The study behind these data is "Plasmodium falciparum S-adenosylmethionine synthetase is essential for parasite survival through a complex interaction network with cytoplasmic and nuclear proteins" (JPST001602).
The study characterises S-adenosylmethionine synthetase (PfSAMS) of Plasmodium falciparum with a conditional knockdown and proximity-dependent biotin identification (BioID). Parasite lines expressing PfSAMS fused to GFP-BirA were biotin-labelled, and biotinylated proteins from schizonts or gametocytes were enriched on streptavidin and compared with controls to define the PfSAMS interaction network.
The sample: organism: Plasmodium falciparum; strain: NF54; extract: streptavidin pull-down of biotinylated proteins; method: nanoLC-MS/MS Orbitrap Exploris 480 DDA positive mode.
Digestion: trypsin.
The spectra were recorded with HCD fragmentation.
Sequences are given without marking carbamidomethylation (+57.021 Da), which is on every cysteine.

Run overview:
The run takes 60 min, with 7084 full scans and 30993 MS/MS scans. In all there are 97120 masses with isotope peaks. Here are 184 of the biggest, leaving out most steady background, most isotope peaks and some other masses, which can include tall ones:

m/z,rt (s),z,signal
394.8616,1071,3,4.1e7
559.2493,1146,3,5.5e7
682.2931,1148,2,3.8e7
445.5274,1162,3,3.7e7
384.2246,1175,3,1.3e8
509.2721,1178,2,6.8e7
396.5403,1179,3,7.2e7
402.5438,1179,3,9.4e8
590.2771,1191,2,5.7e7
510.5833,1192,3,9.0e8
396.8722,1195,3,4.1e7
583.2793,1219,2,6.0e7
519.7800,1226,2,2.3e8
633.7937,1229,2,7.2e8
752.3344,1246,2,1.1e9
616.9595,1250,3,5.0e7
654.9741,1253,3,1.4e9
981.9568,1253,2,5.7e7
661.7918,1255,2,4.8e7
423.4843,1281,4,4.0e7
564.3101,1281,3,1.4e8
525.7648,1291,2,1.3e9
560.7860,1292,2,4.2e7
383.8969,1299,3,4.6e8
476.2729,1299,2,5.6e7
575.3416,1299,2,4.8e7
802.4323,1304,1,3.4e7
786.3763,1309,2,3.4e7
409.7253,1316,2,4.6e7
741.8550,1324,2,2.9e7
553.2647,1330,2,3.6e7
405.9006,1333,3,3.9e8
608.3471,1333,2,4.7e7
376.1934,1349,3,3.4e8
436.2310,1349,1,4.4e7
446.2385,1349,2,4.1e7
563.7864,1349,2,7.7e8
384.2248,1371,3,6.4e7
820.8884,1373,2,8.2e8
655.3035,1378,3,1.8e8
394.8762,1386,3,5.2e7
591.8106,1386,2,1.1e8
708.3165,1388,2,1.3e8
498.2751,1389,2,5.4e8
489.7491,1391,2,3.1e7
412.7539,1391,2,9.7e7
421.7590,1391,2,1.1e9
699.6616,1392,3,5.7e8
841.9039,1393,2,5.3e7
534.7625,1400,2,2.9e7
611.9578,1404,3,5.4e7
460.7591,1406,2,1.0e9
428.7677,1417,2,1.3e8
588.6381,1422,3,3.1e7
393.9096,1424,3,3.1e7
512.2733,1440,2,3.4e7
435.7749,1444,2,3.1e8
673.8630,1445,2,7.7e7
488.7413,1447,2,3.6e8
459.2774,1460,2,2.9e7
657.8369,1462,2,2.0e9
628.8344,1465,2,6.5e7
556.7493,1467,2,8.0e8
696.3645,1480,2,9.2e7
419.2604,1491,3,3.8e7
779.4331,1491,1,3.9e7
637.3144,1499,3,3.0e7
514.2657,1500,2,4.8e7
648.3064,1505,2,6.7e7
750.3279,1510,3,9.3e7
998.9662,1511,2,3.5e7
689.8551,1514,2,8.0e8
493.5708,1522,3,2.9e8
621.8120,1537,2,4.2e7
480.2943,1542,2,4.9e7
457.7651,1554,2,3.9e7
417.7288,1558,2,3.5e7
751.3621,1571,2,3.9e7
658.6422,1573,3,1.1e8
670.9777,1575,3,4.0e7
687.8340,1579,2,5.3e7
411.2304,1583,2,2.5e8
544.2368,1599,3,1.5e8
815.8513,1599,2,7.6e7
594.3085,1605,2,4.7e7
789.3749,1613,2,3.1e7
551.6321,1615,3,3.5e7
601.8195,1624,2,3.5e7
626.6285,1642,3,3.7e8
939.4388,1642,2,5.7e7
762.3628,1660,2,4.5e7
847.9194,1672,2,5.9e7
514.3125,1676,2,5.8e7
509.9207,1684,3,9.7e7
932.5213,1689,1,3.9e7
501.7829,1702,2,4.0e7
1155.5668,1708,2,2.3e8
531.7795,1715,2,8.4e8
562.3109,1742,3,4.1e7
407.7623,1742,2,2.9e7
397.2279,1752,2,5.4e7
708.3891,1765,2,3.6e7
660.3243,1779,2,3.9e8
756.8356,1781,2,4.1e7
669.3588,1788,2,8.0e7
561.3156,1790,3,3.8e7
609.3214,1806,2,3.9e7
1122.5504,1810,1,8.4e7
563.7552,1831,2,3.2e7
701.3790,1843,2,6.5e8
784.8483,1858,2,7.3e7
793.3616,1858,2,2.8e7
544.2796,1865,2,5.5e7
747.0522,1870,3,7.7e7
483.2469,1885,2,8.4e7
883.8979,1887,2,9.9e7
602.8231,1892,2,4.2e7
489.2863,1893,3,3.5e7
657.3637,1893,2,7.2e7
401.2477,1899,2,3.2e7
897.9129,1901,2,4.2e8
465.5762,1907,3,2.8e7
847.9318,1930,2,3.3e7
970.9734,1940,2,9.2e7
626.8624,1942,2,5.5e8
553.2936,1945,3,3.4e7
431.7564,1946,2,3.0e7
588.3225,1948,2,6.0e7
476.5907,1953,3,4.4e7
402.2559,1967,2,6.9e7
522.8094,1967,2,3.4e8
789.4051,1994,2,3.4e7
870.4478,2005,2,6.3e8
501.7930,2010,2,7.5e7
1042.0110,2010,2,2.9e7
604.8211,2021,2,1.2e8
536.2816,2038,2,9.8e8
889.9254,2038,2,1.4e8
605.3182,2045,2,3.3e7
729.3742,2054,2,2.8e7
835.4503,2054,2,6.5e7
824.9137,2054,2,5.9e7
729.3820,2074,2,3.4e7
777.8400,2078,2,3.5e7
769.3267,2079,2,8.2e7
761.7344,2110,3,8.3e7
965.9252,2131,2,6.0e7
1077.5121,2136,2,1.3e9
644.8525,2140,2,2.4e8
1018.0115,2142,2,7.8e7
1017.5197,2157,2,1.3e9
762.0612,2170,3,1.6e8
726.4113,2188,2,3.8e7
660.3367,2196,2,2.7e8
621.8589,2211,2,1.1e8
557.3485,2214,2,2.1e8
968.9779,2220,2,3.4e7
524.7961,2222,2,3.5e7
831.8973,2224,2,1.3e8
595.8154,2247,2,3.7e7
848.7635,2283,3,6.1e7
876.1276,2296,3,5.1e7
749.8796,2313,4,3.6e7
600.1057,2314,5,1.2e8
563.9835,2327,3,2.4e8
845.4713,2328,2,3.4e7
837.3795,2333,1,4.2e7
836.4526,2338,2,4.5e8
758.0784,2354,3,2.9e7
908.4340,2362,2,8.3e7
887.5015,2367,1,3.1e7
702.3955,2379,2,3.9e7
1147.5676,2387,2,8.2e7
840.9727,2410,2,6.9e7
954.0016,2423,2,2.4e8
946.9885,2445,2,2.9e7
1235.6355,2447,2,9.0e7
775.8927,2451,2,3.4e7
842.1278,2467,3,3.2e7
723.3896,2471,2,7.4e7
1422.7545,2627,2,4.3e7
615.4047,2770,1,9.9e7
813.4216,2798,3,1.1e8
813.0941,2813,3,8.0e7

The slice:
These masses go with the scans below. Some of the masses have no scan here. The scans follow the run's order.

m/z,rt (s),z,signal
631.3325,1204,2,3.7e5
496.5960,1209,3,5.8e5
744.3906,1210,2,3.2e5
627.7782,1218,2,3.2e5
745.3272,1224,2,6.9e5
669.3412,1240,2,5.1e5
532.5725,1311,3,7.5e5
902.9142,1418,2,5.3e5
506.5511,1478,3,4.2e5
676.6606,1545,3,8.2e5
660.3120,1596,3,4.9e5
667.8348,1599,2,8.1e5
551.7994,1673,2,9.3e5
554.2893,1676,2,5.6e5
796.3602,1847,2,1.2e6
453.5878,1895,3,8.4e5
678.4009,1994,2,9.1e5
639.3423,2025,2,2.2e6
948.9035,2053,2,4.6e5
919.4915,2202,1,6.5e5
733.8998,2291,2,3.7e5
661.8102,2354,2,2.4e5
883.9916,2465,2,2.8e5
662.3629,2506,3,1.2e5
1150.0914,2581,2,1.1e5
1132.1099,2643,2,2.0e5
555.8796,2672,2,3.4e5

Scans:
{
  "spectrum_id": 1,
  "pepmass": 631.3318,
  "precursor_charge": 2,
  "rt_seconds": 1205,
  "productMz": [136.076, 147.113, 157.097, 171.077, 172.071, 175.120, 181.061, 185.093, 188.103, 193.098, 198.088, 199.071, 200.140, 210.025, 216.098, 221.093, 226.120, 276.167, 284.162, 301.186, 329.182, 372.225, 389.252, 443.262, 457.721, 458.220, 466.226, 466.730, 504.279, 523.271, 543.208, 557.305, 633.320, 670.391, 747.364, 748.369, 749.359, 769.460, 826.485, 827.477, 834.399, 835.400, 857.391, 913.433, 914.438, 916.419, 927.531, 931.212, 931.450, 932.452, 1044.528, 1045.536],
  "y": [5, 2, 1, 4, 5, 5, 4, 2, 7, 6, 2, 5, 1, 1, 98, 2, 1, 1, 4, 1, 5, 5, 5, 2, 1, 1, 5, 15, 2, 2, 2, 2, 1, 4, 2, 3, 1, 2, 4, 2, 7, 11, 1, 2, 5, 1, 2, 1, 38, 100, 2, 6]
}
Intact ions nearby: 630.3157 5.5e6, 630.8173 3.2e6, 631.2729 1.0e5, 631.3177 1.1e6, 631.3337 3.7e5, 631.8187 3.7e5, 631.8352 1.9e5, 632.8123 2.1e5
Interpretation: GYNTGVINAPQK, probable
Fragment matches:
m/z 193.098: a2
m/z 372.225: y3
m/z 136.076: immonium Y
m/z 826.485: y8
m/z 670.391: y6
m/z 443.262: y4
m/z 927.531: y9
m/z 147.113: y1
m/z 557.305: y5
m/z 769.460: y7
m/z 221.093: b2

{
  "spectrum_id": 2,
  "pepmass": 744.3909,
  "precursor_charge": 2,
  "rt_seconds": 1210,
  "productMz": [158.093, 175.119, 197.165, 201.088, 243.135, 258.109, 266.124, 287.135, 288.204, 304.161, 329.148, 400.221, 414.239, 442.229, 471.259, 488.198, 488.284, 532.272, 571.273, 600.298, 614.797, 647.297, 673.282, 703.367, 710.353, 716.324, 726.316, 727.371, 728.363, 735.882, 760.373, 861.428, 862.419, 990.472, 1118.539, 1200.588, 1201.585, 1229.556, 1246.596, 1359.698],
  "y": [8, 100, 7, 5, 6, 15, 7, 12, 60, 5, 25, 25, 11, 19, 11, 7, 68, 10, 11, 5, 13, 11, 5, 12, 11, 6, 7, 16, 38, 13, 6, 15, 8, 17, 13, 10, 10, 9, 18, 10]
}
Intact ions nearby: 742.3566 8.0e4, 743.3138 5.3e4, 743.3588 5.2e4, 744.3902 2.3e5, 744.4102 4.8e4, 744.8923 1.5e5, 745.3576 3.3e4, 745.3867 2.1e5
Interpretation: KIQQETIDEDIR, confident
Fragment matches:
m/z 175.119: y1
m/z 288.204: y2
m/z 1246.596: y10
m/z 990.472: y8
m/z 861.428: y7
m/z 258.109: internal QE
m/z 614.797: y10-H2O++
m/z 1118.539: y9
m/z 735.882: p-NH3++
m/z 647.297: y5
m/z 1359.698: y11
m/z 532.272: y4
m/z 1201.585: b10 13C
m/z 1200.588: b10
m/z 1229.556: y10-NH3
m/z 158.093: y1-NH3
m/z 760.373: y6

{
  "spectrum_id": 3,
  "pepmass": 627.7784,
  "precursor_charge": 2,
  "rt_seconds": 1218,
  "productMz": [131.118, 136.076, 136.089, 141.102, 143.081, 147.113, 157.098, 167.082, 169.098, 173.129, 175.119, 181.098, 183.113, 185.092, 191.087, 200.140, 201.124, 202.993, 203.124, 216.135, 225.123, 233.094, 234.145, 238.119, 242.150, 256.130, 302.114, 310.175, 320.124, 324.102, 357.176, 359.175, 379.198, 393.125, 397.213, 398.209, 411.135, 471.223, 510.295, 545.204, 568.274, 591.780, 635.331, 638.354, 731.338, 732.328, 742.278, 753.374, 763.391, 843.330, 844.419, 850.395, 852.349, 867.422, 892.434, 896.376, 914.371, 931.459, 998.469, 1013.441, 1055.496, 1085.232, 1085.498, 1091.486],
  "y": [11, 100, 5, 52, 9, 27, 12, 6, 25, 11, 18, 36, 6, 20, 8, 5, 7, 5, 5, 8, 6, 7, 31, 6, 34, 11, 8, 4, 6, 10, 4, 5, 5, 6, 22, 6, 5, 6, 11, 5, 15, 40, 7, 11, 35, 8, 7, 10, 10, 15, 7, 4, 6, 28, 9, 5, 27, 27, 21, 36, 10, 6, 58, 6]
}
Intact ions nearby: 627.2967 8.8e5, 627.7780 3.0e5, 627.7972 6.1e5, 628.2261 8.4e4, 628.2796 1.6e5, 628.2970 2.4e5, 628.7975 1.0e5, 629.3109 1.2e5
Interpretation: YCSIYGSNYK, confident
Fragment matches:
m/z 136.076: immonium Y
m/z 731.338: y6
m/z 147.113: y1
m/z 931.459: y8
m/z 568.274: y5
m/z 324.102: b2
m/z 844.419: y7
m/z 393.125: b3-H2O
m/z 1091.486: y9
m/z 411.135: b3
m/z 310.175: y2
Looks chimeric with: APSMNDQLYSK [z=2] - b2 169.098, y2 234.145, b3 256.130, y4 510.295, y5 638.354, y6 753.374, y7 867.422, y8 998.469, y9 1085.498

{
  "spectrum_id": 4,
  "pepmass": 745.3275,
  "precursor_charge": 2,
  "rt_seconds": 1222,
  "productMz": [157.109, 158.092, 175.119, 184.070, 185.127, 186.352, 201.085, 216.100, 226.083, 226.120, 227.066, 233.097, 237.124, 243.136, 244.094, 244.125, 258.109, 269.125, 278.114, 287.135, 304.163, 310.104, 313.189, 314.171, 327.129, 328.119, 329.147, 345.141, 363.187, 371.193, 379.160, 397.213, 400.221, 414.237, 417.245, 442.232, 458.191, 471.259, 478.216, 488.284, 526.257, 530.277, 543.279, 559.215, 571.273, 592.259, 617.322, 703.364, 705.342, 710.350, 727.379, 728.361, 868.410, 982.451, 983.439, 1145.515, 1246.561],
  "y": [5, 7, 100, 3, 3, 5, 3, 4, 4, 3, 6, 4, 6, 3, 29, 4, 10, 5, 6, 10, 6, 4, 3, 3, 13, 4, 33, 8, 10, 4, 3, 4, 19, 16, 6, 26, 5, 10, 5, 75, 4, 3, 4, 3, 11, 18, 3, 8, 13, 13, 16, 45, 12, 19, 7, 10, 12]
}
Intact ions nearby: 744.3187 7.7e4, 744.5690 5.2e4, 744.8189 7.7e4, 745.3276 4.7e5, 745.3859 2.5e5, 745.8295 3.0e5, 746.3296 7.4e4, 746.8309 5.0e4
Interpretation: DQTYNYINDSEK, confident
Fragment matches:
m/z 244.094: b2
m/z 982.451: y8
m/z 592.259: y5
m/z 327.129: b3-H2O
m/z 705.342: y6
m/z 1246.561: y10
m/z 868.410: y7
m/z 1145.515: y9
m/z 363.187: y3
m/z 345.141: b3
m/z 227.066: b2-NH3
m/z 478.216: y4
m/z 216.100: a2
m/z 328.119: b3-NH3
m/z 226.083: b2-H2O
m/z 379.160: internal TYN

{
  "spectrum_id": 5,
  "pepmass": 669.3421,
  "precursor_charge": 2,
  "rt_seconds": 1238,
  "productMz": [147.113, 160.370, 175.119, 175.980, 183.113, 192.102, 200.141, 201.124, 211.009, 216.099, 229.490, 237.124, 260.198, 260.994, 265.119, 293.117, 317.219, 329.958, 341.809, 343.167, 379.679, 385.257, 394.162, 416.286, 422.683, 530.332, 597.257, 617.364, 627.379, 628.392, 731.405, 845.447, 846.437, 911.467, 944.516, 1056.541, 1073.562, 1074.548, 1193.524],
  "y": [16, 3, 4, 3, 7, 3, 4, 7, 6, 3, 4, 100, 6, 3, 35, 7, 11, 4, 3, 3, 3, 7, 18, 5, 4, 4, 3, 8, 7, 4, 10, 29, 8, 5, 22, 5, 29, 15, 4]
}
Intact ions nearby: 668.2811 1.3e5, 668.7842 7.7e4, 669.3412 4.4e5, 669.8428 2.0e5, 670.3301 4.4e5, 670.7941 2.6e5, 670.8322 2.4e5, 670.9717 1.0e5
Interpretation: TYEVNNSNVGIK, confident
Fragment matches:
m/z 237.124: a2
m/z 265.119: b2
m/z 1073.562: y10
m/z 845.447: y8
m/z 944.516: y9
m/z 394.162: b3
m/z 147.113: y1
m/z 317.219: y3
m/z 731.405: y7
m/z 617.364: y6
m/z 260.198: y2
m/z 1056.541: y10-NH3
m/z 416.286: y4
m/z 530.332: y5

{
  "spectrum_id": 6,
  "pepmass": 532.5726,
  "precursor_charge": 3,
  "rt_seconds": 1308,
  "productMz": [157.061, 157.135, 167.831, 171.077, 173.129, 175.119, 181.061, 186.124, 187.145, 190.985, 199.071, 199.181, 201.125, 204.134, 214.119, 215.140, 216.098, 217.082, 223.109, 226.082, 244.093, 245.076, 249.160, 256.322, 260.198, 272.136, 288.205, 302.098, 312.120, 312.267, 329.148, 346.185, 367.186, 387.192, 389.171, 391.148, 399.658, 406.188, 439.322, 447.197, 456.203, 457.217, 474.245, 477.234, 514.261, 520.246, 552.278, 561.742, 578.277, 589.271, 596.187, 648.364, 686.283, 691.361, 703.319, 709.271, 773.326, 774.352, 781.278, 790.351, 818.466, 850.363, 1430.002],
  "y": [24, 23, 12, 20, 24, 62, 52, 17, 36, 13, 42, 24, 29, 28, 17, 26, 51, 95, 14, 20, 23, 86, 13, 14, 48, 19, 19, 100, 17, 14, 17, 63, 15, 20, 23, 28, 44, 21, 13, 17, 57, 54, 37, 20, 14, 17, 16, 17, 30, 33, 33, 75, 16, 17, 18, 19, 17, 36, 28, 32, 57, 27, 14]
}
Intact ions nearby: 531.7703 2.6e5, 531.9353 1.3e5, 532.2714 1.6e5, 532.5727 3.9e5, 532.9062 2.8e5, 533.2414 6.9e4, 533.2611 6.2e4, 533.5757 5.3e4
Interpretation: no confident match

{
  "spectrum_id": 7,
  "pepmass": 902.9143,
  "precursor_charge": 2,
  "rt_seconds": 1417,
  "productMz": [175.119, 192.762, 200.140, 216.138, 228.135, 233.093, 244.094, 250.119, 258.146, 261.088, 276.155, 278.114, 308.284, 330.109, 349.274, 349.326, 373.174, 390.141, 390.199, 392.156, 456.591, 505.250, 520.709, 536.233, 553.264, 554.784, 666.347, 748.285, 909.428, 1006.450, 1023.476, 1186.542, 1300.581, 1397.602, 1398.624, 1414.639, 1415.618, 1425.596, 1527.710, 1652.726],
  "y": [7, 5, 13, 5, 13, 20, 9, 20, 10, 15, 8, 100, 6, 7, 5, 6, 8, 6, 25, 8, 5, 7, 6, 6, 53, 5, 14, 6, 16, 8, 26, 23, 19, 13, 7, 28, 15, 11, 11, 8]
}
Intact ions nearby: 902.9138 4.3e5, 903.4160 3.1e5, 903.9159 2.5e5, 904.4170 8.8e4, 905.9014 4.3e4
Interpretation: YNINNYNNEIYNEK, confident
Fragment matches:
m/z 278.114: b2
m/z 553.264: y4
m/z 1414.639: y11
m/z 1023.476: y8
m/z 390.199: y3
m/z 1186.542: y9
m/z 250.119: a2
m/z 1300.581: y10
m/z 909.428: y7
m/z 261.088: b2-NH3
m/z 1415.618: b11
m/z 666.347: y5
m/z 228.135: internal NI
m/z 200.140: internal NI-CO
m/z 1397.602: b11-H2O
m/z 1527.710: y12
m/z 258.146: y2-H2O
m/z 244.094: internal NE
m/z 276.155: y2
m/z 373.174: y3-NH3
m/z 392.156: internal NNY
m/z 1006.450: y8-NH3
m/z 536.233: y4-NH3

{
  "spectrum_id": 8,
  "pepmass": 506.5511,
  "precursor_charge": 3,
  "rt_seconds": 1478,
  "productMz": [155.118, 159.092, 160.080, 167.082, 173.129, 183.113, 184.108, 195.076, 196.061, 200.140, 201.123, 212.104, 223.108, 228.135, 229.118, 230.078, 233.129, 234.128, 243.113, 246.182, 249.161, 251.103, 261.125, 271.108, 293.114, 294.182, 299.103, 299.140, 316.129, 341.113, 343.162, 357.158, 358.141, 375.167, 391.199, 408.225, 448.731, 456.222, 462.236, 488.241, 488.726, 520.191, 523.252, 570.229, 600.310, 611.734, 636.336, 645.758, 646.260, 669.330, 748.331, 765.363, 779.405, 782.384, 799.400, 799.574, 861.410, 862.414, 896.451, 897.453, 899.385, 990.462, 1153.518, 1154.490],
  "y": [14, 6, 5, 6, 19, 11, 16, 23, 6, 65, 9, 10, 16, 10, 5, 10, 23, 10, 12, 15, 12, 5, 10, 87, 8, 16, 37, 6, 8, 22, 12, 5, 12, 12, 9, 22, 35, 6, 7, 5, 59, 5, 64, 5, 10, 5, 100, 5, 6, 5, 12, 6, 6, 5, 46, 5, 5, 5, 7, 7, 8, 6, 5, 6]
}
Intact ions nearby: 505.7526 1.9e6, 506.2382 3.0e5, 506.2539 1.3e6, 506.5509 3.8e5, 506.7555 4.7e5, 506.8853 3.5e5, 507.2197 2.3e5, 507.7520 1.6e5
Interpretation: not identified

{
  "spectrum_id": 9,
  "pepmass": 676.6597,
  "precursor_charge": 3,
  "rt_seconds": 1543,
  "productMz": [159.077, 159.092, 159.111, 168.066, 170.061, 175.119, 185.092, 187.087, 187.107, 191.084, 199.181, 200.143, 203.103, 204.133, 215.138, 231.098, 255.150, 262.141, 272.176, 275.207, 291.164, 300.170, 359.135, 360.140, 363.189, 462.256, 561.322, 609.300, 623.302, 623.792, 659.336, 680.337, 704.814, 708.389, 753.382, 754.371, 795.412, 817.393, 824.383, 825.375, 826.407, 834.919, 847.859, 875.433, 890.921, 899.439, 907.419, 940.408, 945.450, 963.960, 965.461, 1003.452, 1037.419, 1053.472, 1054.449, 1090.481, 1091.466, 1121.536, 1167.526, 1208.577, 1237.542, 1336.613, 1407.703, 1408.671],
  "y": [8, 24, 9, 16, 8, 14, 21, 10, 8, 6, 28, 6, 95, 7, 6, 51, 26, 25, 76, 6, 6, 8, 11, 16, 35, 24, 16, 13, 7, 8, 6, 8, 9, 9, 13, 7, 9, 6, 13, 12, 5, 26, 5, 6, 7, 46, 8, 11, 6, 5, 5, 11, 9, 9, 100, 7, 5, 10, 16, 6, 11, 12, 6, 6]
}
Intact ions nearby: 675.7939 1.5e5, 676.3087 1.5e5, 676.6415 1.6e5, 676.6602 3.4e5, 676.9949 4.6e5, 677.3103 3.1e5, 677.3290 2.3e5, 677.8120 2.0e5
Interpretation: TEEYIRDPNDSFVVTDK, confident
Fragment matches:
m/z 203.103: a2
m/z 231.098: b2
m/z 899.439: y15++
m/z 363.189: y3
m/z 834.919: y14++
m/z 262.141: y2
m/z 462.256: y4
m/z 561.322: y5
m/z 360.140: b3
m/z 753.382: y13++
m/z 824.383: b14-H2O++
m/z 1121.536: y10
m/z 708.389: y6
m/z 795.412: y7
m/z 907.419: b7
m/z 890.921: y15-NH3++
m/z 826.407: y14-NH3++
m/z 963.960: y16++

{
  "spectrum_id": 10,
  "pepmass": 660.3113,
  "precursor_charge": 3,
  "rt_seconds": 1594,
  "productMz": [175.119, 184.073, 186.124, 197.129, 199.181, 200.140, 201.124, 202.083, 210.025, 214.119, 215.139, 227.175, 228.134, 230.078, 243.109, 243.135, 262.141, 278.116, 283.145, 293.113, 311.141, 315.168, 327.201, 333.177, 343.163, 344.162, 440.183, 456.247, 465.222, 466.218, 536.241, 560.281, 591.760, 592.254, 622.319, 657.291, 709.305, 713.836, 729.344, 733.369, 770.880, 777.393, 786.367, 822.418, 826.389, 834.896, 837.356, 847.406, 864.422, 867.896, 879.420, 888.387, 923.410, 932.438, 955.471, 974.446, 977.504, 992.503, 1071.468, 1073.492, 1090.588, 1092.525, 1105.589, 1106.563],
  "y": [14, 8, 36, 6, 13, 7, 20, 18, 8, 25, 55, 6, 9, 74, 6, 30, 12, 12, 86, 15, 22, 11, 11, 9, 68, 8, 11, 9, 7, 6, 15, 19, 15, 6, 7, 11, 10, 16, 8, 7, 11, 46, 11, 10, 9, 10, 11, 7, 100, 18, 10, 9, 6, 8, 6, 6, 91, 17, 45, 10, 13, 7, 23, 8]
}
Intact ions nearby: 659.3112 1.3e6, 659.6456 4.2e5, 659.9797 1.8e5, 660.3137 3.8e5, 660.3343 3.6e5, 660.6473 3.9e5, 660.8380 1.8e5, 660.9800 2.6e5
Interpretation: FYEILNQPHQACEMAK, probable
Fragment matches:
m/z 283.145: a2
m/z 1071.468: y9
m/z 311.141: b2
m/z 201.124: y2-NH3
m/z 713.836: y12++
m/z 536.241: y9++
m/z 591.760: y10-NH3++
m/z 837.356: y7
m/z 440.183: b3
m/z 657.291: y11++
m/z 709.305: y6
m/z 834.896: y14++
m/z 826.389: y14-NH3++
m/z 200.140: y2-H2O

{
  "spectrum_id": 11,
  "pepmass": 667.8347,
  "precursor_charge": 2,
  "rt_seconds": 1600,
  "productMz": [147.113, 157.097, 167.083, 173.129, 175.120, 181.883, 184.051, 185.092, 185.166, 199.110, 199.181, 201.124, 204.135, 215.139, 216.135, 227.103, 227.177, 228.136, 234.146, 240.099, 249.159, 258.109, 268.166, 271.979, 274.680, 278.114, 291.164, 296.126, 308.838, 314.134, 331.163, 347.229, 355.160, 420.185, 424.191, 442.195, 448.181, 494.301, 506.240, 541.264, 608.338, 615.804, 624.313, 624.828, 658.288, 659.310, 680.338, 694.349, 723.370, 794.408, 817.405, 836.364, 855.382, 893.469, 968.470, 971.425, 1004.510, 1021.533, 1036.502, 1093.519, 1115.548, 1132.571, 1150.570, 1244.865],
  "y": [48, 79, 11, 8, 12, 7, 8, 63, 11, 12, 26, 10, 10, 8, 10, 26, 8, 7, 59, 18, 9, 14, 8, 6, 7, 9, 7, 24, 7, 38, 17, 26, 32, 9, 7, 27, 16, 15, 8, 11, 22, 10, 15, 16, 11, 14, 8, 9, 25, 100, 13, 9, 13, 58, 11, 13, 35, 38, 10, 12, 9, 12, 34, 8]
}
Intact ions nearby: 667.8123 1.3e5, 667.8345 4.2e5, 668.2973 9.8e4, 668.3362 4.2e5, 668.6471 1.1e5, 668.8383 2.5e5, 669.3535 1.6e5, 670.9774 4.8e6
Interpretation: SPEQVADNFISK, confident
Fragment matches:
m/z 794.408: y7
m/z 157.097: a2
m/z 185.092: b2
m/z 234.146: y2
m/z 893.469: y8
m/z 147.113: y1
m/z 314.134: b3
m/z 1021.533: y9
m/z 1004.510: y9-NH3
m/z 1150.570: y10
m/z 355.160: internal PEQ
m/z 442.195: b4
m/z 227.103: internal PE
m/z 347.229: y3
m/z 723.370: y6
m/z 296.126: b3-H2O
m/z 608.338: y5
m/z 240.099: internal EQ-H2O
m/z 448.181: internal ADNF
m/z 494.301: y4
m/z 624.313: y11++
m/z 258.109: internal EQ
m/z 659.310: p-NH3++
m/z 971.425: b9-NH3
m/z 1132.571: y10-H2O
m/z 199.110: internal PE-CO
m/z 541.264: b5
m/z 167.083: b2-H2O
m/z 216.135: y2-H2O
m/z 615.804: y11-NH3++
m/z 201.124: internal IS
m/z 173.129: internal IS-CO
m/z 228.136: internal QV
m/z 424.191: b4-H2O

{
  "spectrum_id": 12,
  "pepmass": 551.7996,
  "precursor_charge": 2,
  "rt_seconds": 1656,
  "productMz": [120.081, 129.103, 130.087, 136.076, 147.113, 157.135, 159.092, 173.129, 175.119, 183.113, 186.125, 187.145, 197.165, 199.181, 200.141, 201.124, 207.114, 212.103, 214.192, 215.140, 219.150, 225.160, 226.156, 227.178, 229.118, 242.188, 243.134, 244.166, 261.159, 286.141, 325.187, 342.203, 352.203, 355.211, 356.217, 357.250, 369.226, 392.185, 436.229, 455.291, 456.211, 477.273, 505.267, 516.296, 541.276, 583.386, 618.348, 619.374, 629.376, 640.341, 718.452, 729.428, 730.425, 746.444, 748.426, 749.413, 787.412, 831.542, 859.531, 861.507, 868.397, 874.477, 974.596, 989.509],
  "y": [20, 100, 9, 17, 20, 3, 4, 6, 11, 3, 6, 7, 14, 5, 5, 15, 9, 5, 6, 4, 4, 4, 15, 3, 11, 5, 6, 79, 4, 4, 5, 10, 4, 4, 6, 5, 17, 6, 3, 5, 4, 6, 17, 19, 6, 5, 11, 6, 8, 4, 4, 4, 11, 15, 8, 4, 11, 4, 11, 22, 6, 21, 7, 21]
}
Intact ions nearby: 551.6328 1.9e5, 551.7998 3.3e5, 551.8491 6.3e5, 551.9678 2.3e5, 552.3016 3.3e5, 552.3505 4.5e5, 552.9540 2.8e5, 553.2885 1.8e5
Interpretation: IDGSTIFPPR, confident
Fragment matches:
m/z 989.509: y9
m/z 874.477: y8
m/z 120.081: immonium F
m/z 516.296: y4
m/z 369.226: y3
m/z 201.124: a2
m/z 730.425: y6
m/z 229.118: b2
m/z 175.119: y1
m/z 629.376: y5
m/z 456.211: b5-H2O
m/z 352.203: y3-NH3
m/z 286.141: b3
Looks chimeric with: KIIEVYIPK [z=2] - y1 147.113, b2 242.188, y2 244.166, y3 357.250, b5 583.386, b6 746.444, y6 748.426, b7 859.531, y7 861.507, y8 974.596

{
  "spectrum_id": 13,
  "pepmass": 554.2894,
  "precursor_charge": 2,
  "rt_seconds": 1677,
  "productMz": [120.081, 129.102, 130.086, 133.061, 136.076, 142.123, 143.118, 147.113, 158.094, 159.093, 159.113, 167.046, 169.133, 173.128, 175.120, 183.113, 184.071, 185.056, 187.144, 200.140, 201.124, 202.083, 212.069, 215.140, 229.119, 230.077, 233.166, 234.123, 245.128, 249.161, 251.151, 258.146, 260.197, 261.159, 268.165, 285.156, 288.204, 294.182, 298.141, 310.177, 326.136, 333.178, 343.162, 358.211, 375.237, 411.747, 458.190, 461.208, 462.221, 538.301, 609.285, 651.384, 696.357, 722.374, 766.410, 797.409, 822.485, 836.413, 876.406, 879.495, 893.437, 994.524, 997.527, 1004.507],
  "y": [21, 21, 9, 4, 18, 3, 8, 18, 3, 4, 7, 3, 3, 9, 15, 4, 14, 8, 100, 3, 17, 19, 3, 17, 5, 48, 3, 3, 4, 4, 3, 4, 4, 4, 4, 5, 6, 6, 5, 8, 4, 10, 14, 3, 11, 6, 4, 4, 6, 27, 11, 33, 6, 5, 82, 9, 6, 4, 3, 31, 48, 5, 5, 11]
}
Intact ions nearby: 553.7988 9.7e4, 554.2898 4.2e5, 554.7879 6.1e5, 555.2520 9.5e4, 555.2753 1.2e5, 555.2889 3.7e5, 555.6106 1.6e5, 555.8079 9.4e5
Interpretation: TIGNLFEGEK, confident
Fragment matches:
m/z 187.144: a2
m/z 893.437: y8
m/z 120.081: immonium F
m/z 129.102: y1-H2O
m/z 147.113: y1
m/z 215.140: b2
m/z 609.285: y5
m/z 333.178: y3
m/z 130.086: y1-NH3
m/z 462.221: y4
m/z 285.156: internal IGN
m/z 722.374: y6
m/z 258.146: y2-H2O
m/z 836.413: y7
m/z 876.406: y8-NH3

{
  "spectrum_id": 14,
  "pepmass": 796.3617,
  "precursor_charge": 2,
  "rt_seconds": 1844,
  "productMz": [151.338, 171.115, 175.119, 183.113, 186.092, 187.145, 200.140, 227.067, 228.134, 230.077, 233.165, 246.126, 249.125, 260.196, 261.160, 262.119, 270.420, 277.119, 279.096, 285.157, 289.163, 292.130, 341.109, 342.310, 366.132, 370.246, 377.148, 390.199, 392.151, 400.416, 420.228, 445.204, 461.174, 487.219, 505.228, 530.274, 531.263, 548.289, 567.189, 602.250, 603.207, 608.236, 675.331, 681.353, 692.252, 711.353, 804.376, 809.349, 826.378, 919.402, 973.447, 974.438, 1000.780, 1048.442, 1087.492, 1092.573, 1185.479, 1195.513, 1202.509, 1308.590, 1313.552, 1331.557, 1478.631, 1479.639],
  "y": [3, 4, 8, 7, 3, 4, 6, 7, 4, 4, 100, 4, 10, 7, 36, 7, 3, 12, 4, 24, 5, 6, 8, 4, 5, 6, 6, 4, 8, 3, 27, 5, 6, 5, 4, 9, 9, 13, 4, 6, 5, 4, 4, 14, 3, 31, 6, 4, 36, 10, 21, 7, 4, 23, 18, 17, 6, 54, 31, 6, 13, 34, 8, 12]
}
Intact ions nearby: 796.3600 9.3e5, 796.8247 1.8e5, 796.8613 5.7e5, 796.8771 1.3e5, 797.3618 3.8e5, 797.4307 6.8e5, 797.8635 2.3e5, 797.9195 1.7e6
Interpretation: LFEDNFDYQCIK, confident
Fragment matches:
m/z 233.165: a2
m/z 826.378: y6
m/z 261.160: b2
m/z 1331.557: y10
m/z 1202.509: y9
m/z 711.353: y5
m/z 420.228: y3
m/z 973.447: y7
m/z 1087.492: y8
m/z 1313.552: y10-H2O
m/z 548.289: y4
m/z 1479.639: y11 13C
m/z 277.119: internal FE
m/z 249.125: internal FE-CO
m/z 531.263: y4-NH3
m/z 530.274: y4-H2O
m/z 1478.631: y11
m/z 262.119: internal NF
m/z 260.196: y2
m/z 1185.479: y9-NH3
m/z 377.148: internal DNF
m/z 292.130: internal YQ
m/z 602.250: b5-NH3
m/z 487.219: y7++
m/z 279.096: internal DY
m/z 390.199: b3
m/z 505.228: b4
m/z 567.189: internal DYQC
m/z 230.077: internal DN
m/z 809.349: y6-NH3

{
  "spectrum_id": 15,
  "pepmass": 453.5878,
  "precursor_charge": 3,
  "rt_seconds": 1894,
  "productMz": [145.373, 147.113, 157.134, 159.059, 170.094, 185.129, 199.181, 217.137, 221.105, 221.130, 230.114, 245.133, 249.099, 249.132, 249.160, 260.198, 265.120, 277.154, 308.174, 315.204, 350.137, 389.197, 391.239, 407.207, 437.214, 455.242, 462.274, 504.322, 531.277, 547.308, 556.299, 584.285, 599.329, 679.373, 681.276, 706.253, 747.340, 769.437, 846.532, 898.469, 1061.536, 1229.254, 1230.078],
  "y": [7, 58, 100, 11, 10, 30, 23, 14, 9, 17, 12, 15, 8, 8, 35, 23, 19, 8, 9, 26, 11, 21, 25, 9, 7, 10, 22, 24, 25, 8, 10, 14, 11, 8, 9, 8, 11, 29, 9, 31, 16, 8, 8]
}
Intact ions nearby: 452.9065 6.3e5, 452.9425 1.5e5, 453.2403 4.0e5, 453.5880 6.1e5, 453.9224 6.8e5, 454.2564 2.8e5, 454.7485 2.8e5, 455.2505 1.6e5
Interpretation: ALIYEGLHFPAK, confident
Fragment matches:
m/z 157.134: a2
m/z 147.113: y1
m/z 249.160: internal IY-CO
m/z 898.469: y8
m/z 185.129: b2
m/z 769.437: y7
m/z 315.204: y3
m/z 531.277: y9++
m/z 462.274: y4
m/z 1061.536: y9
m/z 350.137: internal YEG
m/z 599.329: y5
m/z 455.242: internal GLHF
m/z 308.174: internal GLH
m/z 277.154: internal IY
m/z 437.214: internal EGLH

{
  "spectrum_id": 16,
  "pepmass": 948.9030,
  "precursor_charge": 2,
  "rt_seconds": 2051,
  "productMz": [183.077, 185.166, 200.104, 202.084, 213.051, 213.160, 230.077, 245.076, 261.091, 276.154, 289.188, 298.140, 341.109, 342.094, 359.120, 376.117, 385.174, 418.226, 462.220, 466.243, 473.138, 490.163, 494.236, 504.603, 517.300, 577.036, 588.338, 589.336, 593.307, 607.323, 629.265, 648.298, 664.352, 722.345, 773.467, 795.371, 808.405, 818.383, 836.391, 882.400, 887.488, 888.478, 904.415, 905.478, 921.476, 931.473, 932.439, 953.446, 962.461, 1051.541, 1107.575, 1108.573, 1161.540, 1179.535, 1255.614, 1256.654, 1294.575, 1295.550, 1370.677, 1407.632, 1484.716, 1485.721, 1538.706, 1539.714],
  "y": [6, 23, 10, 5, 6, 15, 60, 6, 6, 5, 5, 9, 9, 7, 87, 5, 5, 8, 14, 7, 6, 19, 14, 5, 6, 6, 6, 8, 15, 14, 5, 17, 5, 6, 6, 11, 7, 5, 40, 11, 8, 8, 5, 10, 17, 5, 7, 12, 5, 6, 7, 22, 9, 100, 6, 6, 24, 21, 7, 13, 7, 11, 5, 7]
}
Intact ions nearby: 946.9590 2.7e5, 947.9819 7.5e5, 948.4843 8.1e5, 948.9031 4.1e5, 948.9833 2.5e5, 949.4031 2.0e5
Interpretation: NDEMLDPEASFWGEEK, confident
Fragment matches:
m/z 1179.535: y10
m/z 359.120: b3
m/z 230.077: b2
m/z 1294.575: y11
m/z 490.163: b4
m/z 648.298: y5
m/z 462.220: y4
m/z 1407.632: y12
m/z 953.446: y8
m/z 795.371: y6
m/z 882.400: y7
m/z 298.140: internal PEA
m/z 1161.540: y10-H2O
m/z 341.109: b3-H2O
m/z 1539.714: y13 13C
m/z 342.094: b3-NH3
m/z 245.076: internal DE
m/z 261.091: internal EM
m/z 473.138: b4-NH3
m/z 213.051: b2-NH3
m/z 202.084: a2
m/z 1538.706: y13
m/z 376.117: internal DEM
m/z 276.154: y2
m/z 385.174: internal PEAS

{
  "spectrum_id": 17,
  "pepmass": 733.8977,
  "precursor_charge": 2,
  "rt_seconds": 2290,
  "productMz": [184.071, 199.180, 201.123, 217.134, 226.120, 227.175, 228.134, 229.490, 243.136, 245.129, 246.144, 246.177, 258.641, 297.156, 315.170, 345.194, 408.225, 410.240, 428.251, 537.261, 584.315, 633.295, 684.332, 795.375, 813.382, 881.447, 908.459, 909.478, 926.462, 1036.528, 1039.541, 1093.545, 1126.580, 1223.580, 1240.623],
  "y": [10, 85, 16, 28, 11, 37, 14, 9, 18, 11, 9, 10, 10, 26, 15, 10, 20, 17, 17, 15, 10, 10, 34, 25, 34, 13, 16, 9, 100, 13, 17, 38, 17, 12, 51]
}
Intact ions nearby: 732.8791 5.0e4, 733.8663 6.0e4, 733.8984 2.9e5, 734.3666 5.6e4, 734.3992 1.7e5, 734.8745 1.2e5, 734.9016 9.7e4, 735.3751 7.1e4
Interpretation: ILNSIIEFENFK, confident
Fragment matches:
m/z 926.462: y7
m/z 199.180: a2
m/z 1240.623: y10
m/z 227.175: b2
m/z 813.382: y6
m/z 684.332: y5
m/z 795.375: y6-H2O
m/z 408.225: y3
m/z 243.136: internal IE
m/z 428.251: b4
m/z 410.240: b4-H2O
m/z 1126.580: y9
m/z 1039.541: y8
m/z 201.123: internal SI
m/z 908.459: y7-H2O
m/z 228.134: internal LN

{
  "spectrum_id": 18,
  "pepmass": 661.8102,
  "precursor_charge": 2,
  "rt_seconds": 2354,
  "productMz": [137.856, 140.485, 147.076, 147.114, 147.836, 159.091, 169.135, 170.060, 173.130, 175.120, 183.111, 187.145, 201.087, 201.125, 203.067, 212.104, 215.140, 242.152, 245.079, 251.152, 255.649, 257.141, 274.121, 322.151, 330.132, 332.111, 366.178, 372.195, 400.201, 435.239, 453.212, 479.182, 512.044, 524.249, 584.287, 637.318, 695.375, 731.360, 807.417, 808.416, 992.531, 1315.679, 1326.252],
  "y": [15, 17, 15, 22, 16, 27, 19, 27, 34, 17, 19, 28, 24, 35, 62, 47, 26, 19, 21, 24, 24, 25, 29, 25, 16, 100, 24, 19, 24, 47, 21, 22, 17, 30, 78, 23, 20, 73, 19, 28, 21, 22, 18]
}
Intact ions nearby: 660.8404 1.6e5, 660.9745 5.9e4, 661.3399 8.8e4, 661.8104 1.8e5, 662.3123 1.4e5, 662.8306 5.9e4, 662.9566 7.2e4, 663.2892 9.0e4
Interpretation: SDEFLFPSHLM, confident
Fragment matches:
m/z 332.111: b3
m/z 584.287: y5
m/z 731.360: y6
m/z 203.067: b2
m/z 435.239: internal PSHL
m/z 322.151: internal PSH
m/z 366.178: y6++
m/z 400.201: y3
m/z 479.182: b4

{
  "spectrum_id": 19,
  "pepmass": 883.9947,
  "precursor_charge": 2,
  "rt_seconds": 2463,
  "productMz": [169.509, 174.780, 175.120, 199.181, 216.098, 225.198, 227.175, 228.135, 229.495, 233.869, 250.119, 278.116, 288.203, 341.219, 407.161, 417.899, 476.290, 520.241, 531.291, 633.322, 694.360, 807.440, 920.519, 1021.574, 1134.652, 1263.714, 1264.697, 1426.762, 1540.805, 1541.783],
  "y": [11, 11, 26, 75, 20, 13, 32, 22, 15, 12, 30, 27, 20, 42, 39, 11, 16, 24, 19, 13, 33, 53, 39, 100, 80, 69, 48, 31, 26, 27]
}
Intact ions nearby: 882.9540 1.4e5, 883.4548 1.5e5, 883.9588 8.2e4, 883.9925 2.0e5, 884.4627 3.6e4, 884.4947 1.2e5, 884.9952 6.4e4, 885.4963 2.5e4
Interpretation: IINYEITILYNEIR, confident
Fragment matches:
m/z 1021.574: y8
m/z 1134.652: y9
m/z 199.181: a2
m/z 1263.714: y10
m/z 807.440: y6
m/z 341.219: b3
m/z 920.519: y7
m/z 694.360: y5
m/z 227.175: b2
m/z 1426.762: y11
m/z 250.119: internal NY-CO
m/z 278.116: internal NY
m/z 175.120: y1
m/z 1540.805: y12
m/z 520.241: internal INYE
m/z 228.135: internal IN
m/z 288.203: y2
m/z 531.291: y4
m/z 633.322: b5

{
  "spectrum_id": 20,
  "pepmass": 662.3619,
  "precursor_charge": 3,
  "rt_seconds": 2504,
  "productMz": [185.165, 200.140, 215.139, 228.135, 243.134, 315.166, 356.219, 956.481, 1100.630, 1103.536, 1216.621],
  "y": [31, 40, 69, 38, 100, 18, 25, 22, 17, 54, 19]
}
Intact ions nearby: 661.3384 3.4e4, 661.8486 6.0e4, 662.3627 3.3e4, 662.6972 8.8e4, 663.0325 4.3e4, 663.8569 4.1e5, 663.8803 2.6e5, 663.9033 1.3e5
Interpretation: IELVSLNIFDDSHIEIK, probable
Fragment matches:
m/z 243.134: b2
m/z 215.139: a2
m/z 1103.536: y9
m/z 200.140: internal LN-CO
m/z 228.135: internal LN
m/z 356.219: b3
m/z 1216.621: y10
m/z 315.166: internal SLN

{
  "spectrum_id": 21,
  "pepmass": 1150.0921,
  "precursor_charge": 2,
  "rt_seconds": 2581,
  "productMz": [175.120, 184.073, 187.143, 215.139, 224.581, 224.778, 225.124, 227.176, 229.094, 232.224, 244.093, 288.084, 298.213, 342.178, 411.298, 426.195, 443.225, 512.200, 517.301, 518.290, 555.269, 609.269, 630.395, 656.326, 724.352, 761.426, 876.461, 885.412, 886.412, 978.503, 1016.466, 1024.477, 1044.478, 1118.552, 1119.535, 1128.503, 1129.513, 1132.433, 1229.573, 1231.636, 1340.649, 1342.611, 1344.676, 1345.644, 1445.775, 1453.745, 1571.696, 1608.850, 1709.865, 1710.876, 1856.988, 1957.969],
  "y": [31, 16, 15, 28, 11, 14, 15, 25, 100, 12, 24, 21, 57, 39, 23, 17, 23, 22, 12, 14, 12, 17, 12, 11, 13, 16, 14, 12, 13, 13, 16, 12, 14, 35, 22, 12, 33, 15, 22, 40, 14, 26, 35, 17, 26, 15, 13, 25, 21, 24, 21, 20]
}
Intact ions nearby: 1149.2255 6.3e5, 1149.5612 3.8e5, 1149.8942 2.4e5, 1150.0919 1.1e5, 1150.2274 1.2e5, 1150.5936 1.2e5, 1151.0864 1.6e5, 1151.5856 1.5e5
Interpretation: NNITFTYTLLNENMLQEIK, confident
Fragment matches:
m/z 229.094: b2
m/z 1231.636: y10
m/z 342.178: b3
m/z 1118.552: y9
m/z 1445.775: y12
m/z 1608.850: y13
m/z 1710.876: y14 13C
m/z 443.225: b4
m/z 1709.865: y14
m/z 1957.969: y16
m/z 426.195: b4-NH3
m/z 761.426: y6
m/z 517.301: y4
m/z 630.395: y5

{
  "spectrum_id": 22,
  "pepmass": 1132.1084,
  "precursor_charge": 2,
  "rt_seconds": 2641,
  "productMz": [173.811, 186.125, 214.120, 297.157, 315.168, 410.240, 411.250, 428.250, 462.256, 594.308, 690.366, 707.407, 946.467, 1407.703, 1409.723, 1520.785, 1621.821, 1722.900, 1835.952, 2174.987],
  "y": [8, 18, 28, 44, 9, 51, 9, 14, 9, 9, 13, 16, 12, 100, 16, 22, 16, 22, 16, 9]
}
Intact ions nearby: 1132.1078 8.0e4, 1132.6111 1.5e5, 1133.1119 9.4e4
Interpretation: NVTILTTLPTENYLLDLSDK, probable
Fragment matches:
m/z 1407.703: y12
m/z 410.240: b4-H2O
m/z 297.157: b3-H2O
m/z 214.120: b2
m/z 1722.900: y15
m/z 1520.785: y13
m/z 186.125: a2
m/z 1835.952: y16
m/z 1621.821: y14
m/z 428.250: b4
m/z 690.366: y6
m/z 462.256: y4
m/z 315.168: b3

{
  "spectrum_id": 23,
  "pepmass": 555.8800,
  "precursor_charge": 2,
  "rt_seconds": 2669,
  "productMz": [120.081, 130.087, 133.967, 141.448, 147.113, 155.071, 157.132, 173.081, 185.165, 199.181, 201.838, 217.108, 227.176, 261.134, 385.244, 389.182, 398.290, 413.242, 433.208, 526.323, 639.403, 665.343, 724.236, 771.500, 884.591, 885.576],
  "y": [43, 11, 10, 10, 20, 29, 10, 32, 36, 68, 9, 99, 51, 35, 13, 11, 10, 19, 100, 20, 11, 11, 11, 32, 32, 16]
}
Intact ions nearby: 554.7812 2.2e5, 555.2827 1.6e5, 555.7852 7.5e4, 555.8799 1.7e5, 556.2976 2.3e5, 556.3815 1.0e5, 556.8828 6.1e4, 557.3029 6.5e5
Interpretation: LLLADLIIVK, confident
Fragment matches:
m/z 199.181: a2
m/z 227.176: b2
m/z 771.500: y7
m/z 884.591: y8
m/z 526.323: b5
m/z 147.113: y1
m/z 413.242: internal LLAD
m/z 639.403: b6
m/z 130.087: y1-NH3

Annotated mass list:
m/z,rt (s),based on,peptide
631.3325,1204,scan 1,GYNTGVINAPQK
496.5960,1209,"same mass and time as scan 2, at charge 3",KIQQETIDEDIR
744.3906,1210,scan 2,KIQQETIDEDIR
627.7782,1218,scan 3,YCSIYGSNYK
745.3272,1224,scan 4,DQTYNYINDSEK
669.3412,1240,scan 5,TYEVNNSNVGIK
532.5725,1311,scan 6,unknown
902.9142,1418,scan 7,YNINNYNNEIYNEK
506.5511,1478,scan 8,unknown
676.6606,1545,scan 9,TEEYIRDPNDSFVVTDK
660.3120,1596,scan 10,FYEILNQPHQACEMAK
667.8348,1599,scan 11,SPEQVADNFISK
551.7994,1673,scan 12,IDGSTIFPPR
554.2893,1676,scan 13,TIGNLFEGEK
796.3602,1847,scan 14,LFEDNFDYQCIK
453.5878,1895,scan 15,ALIYEGLHFPAK
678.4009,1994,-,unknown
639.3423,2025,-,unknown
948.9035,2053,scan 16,NDEMLDPEASFWGEEK
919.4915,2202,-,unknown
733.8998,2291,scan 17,ILNSIIEFENFK
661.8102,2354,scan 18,SDEFLFPSHLM
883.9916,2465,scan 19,IINYEITILYNEIR
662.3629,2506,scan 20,IELVSLNIFDDSHIEIK
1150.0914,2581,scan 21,NNITFTYTLLNENMLQEIK
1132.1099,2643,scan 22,NVTILTTLPTENYLLDLSDK
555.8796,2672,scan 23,LLLADLIIVK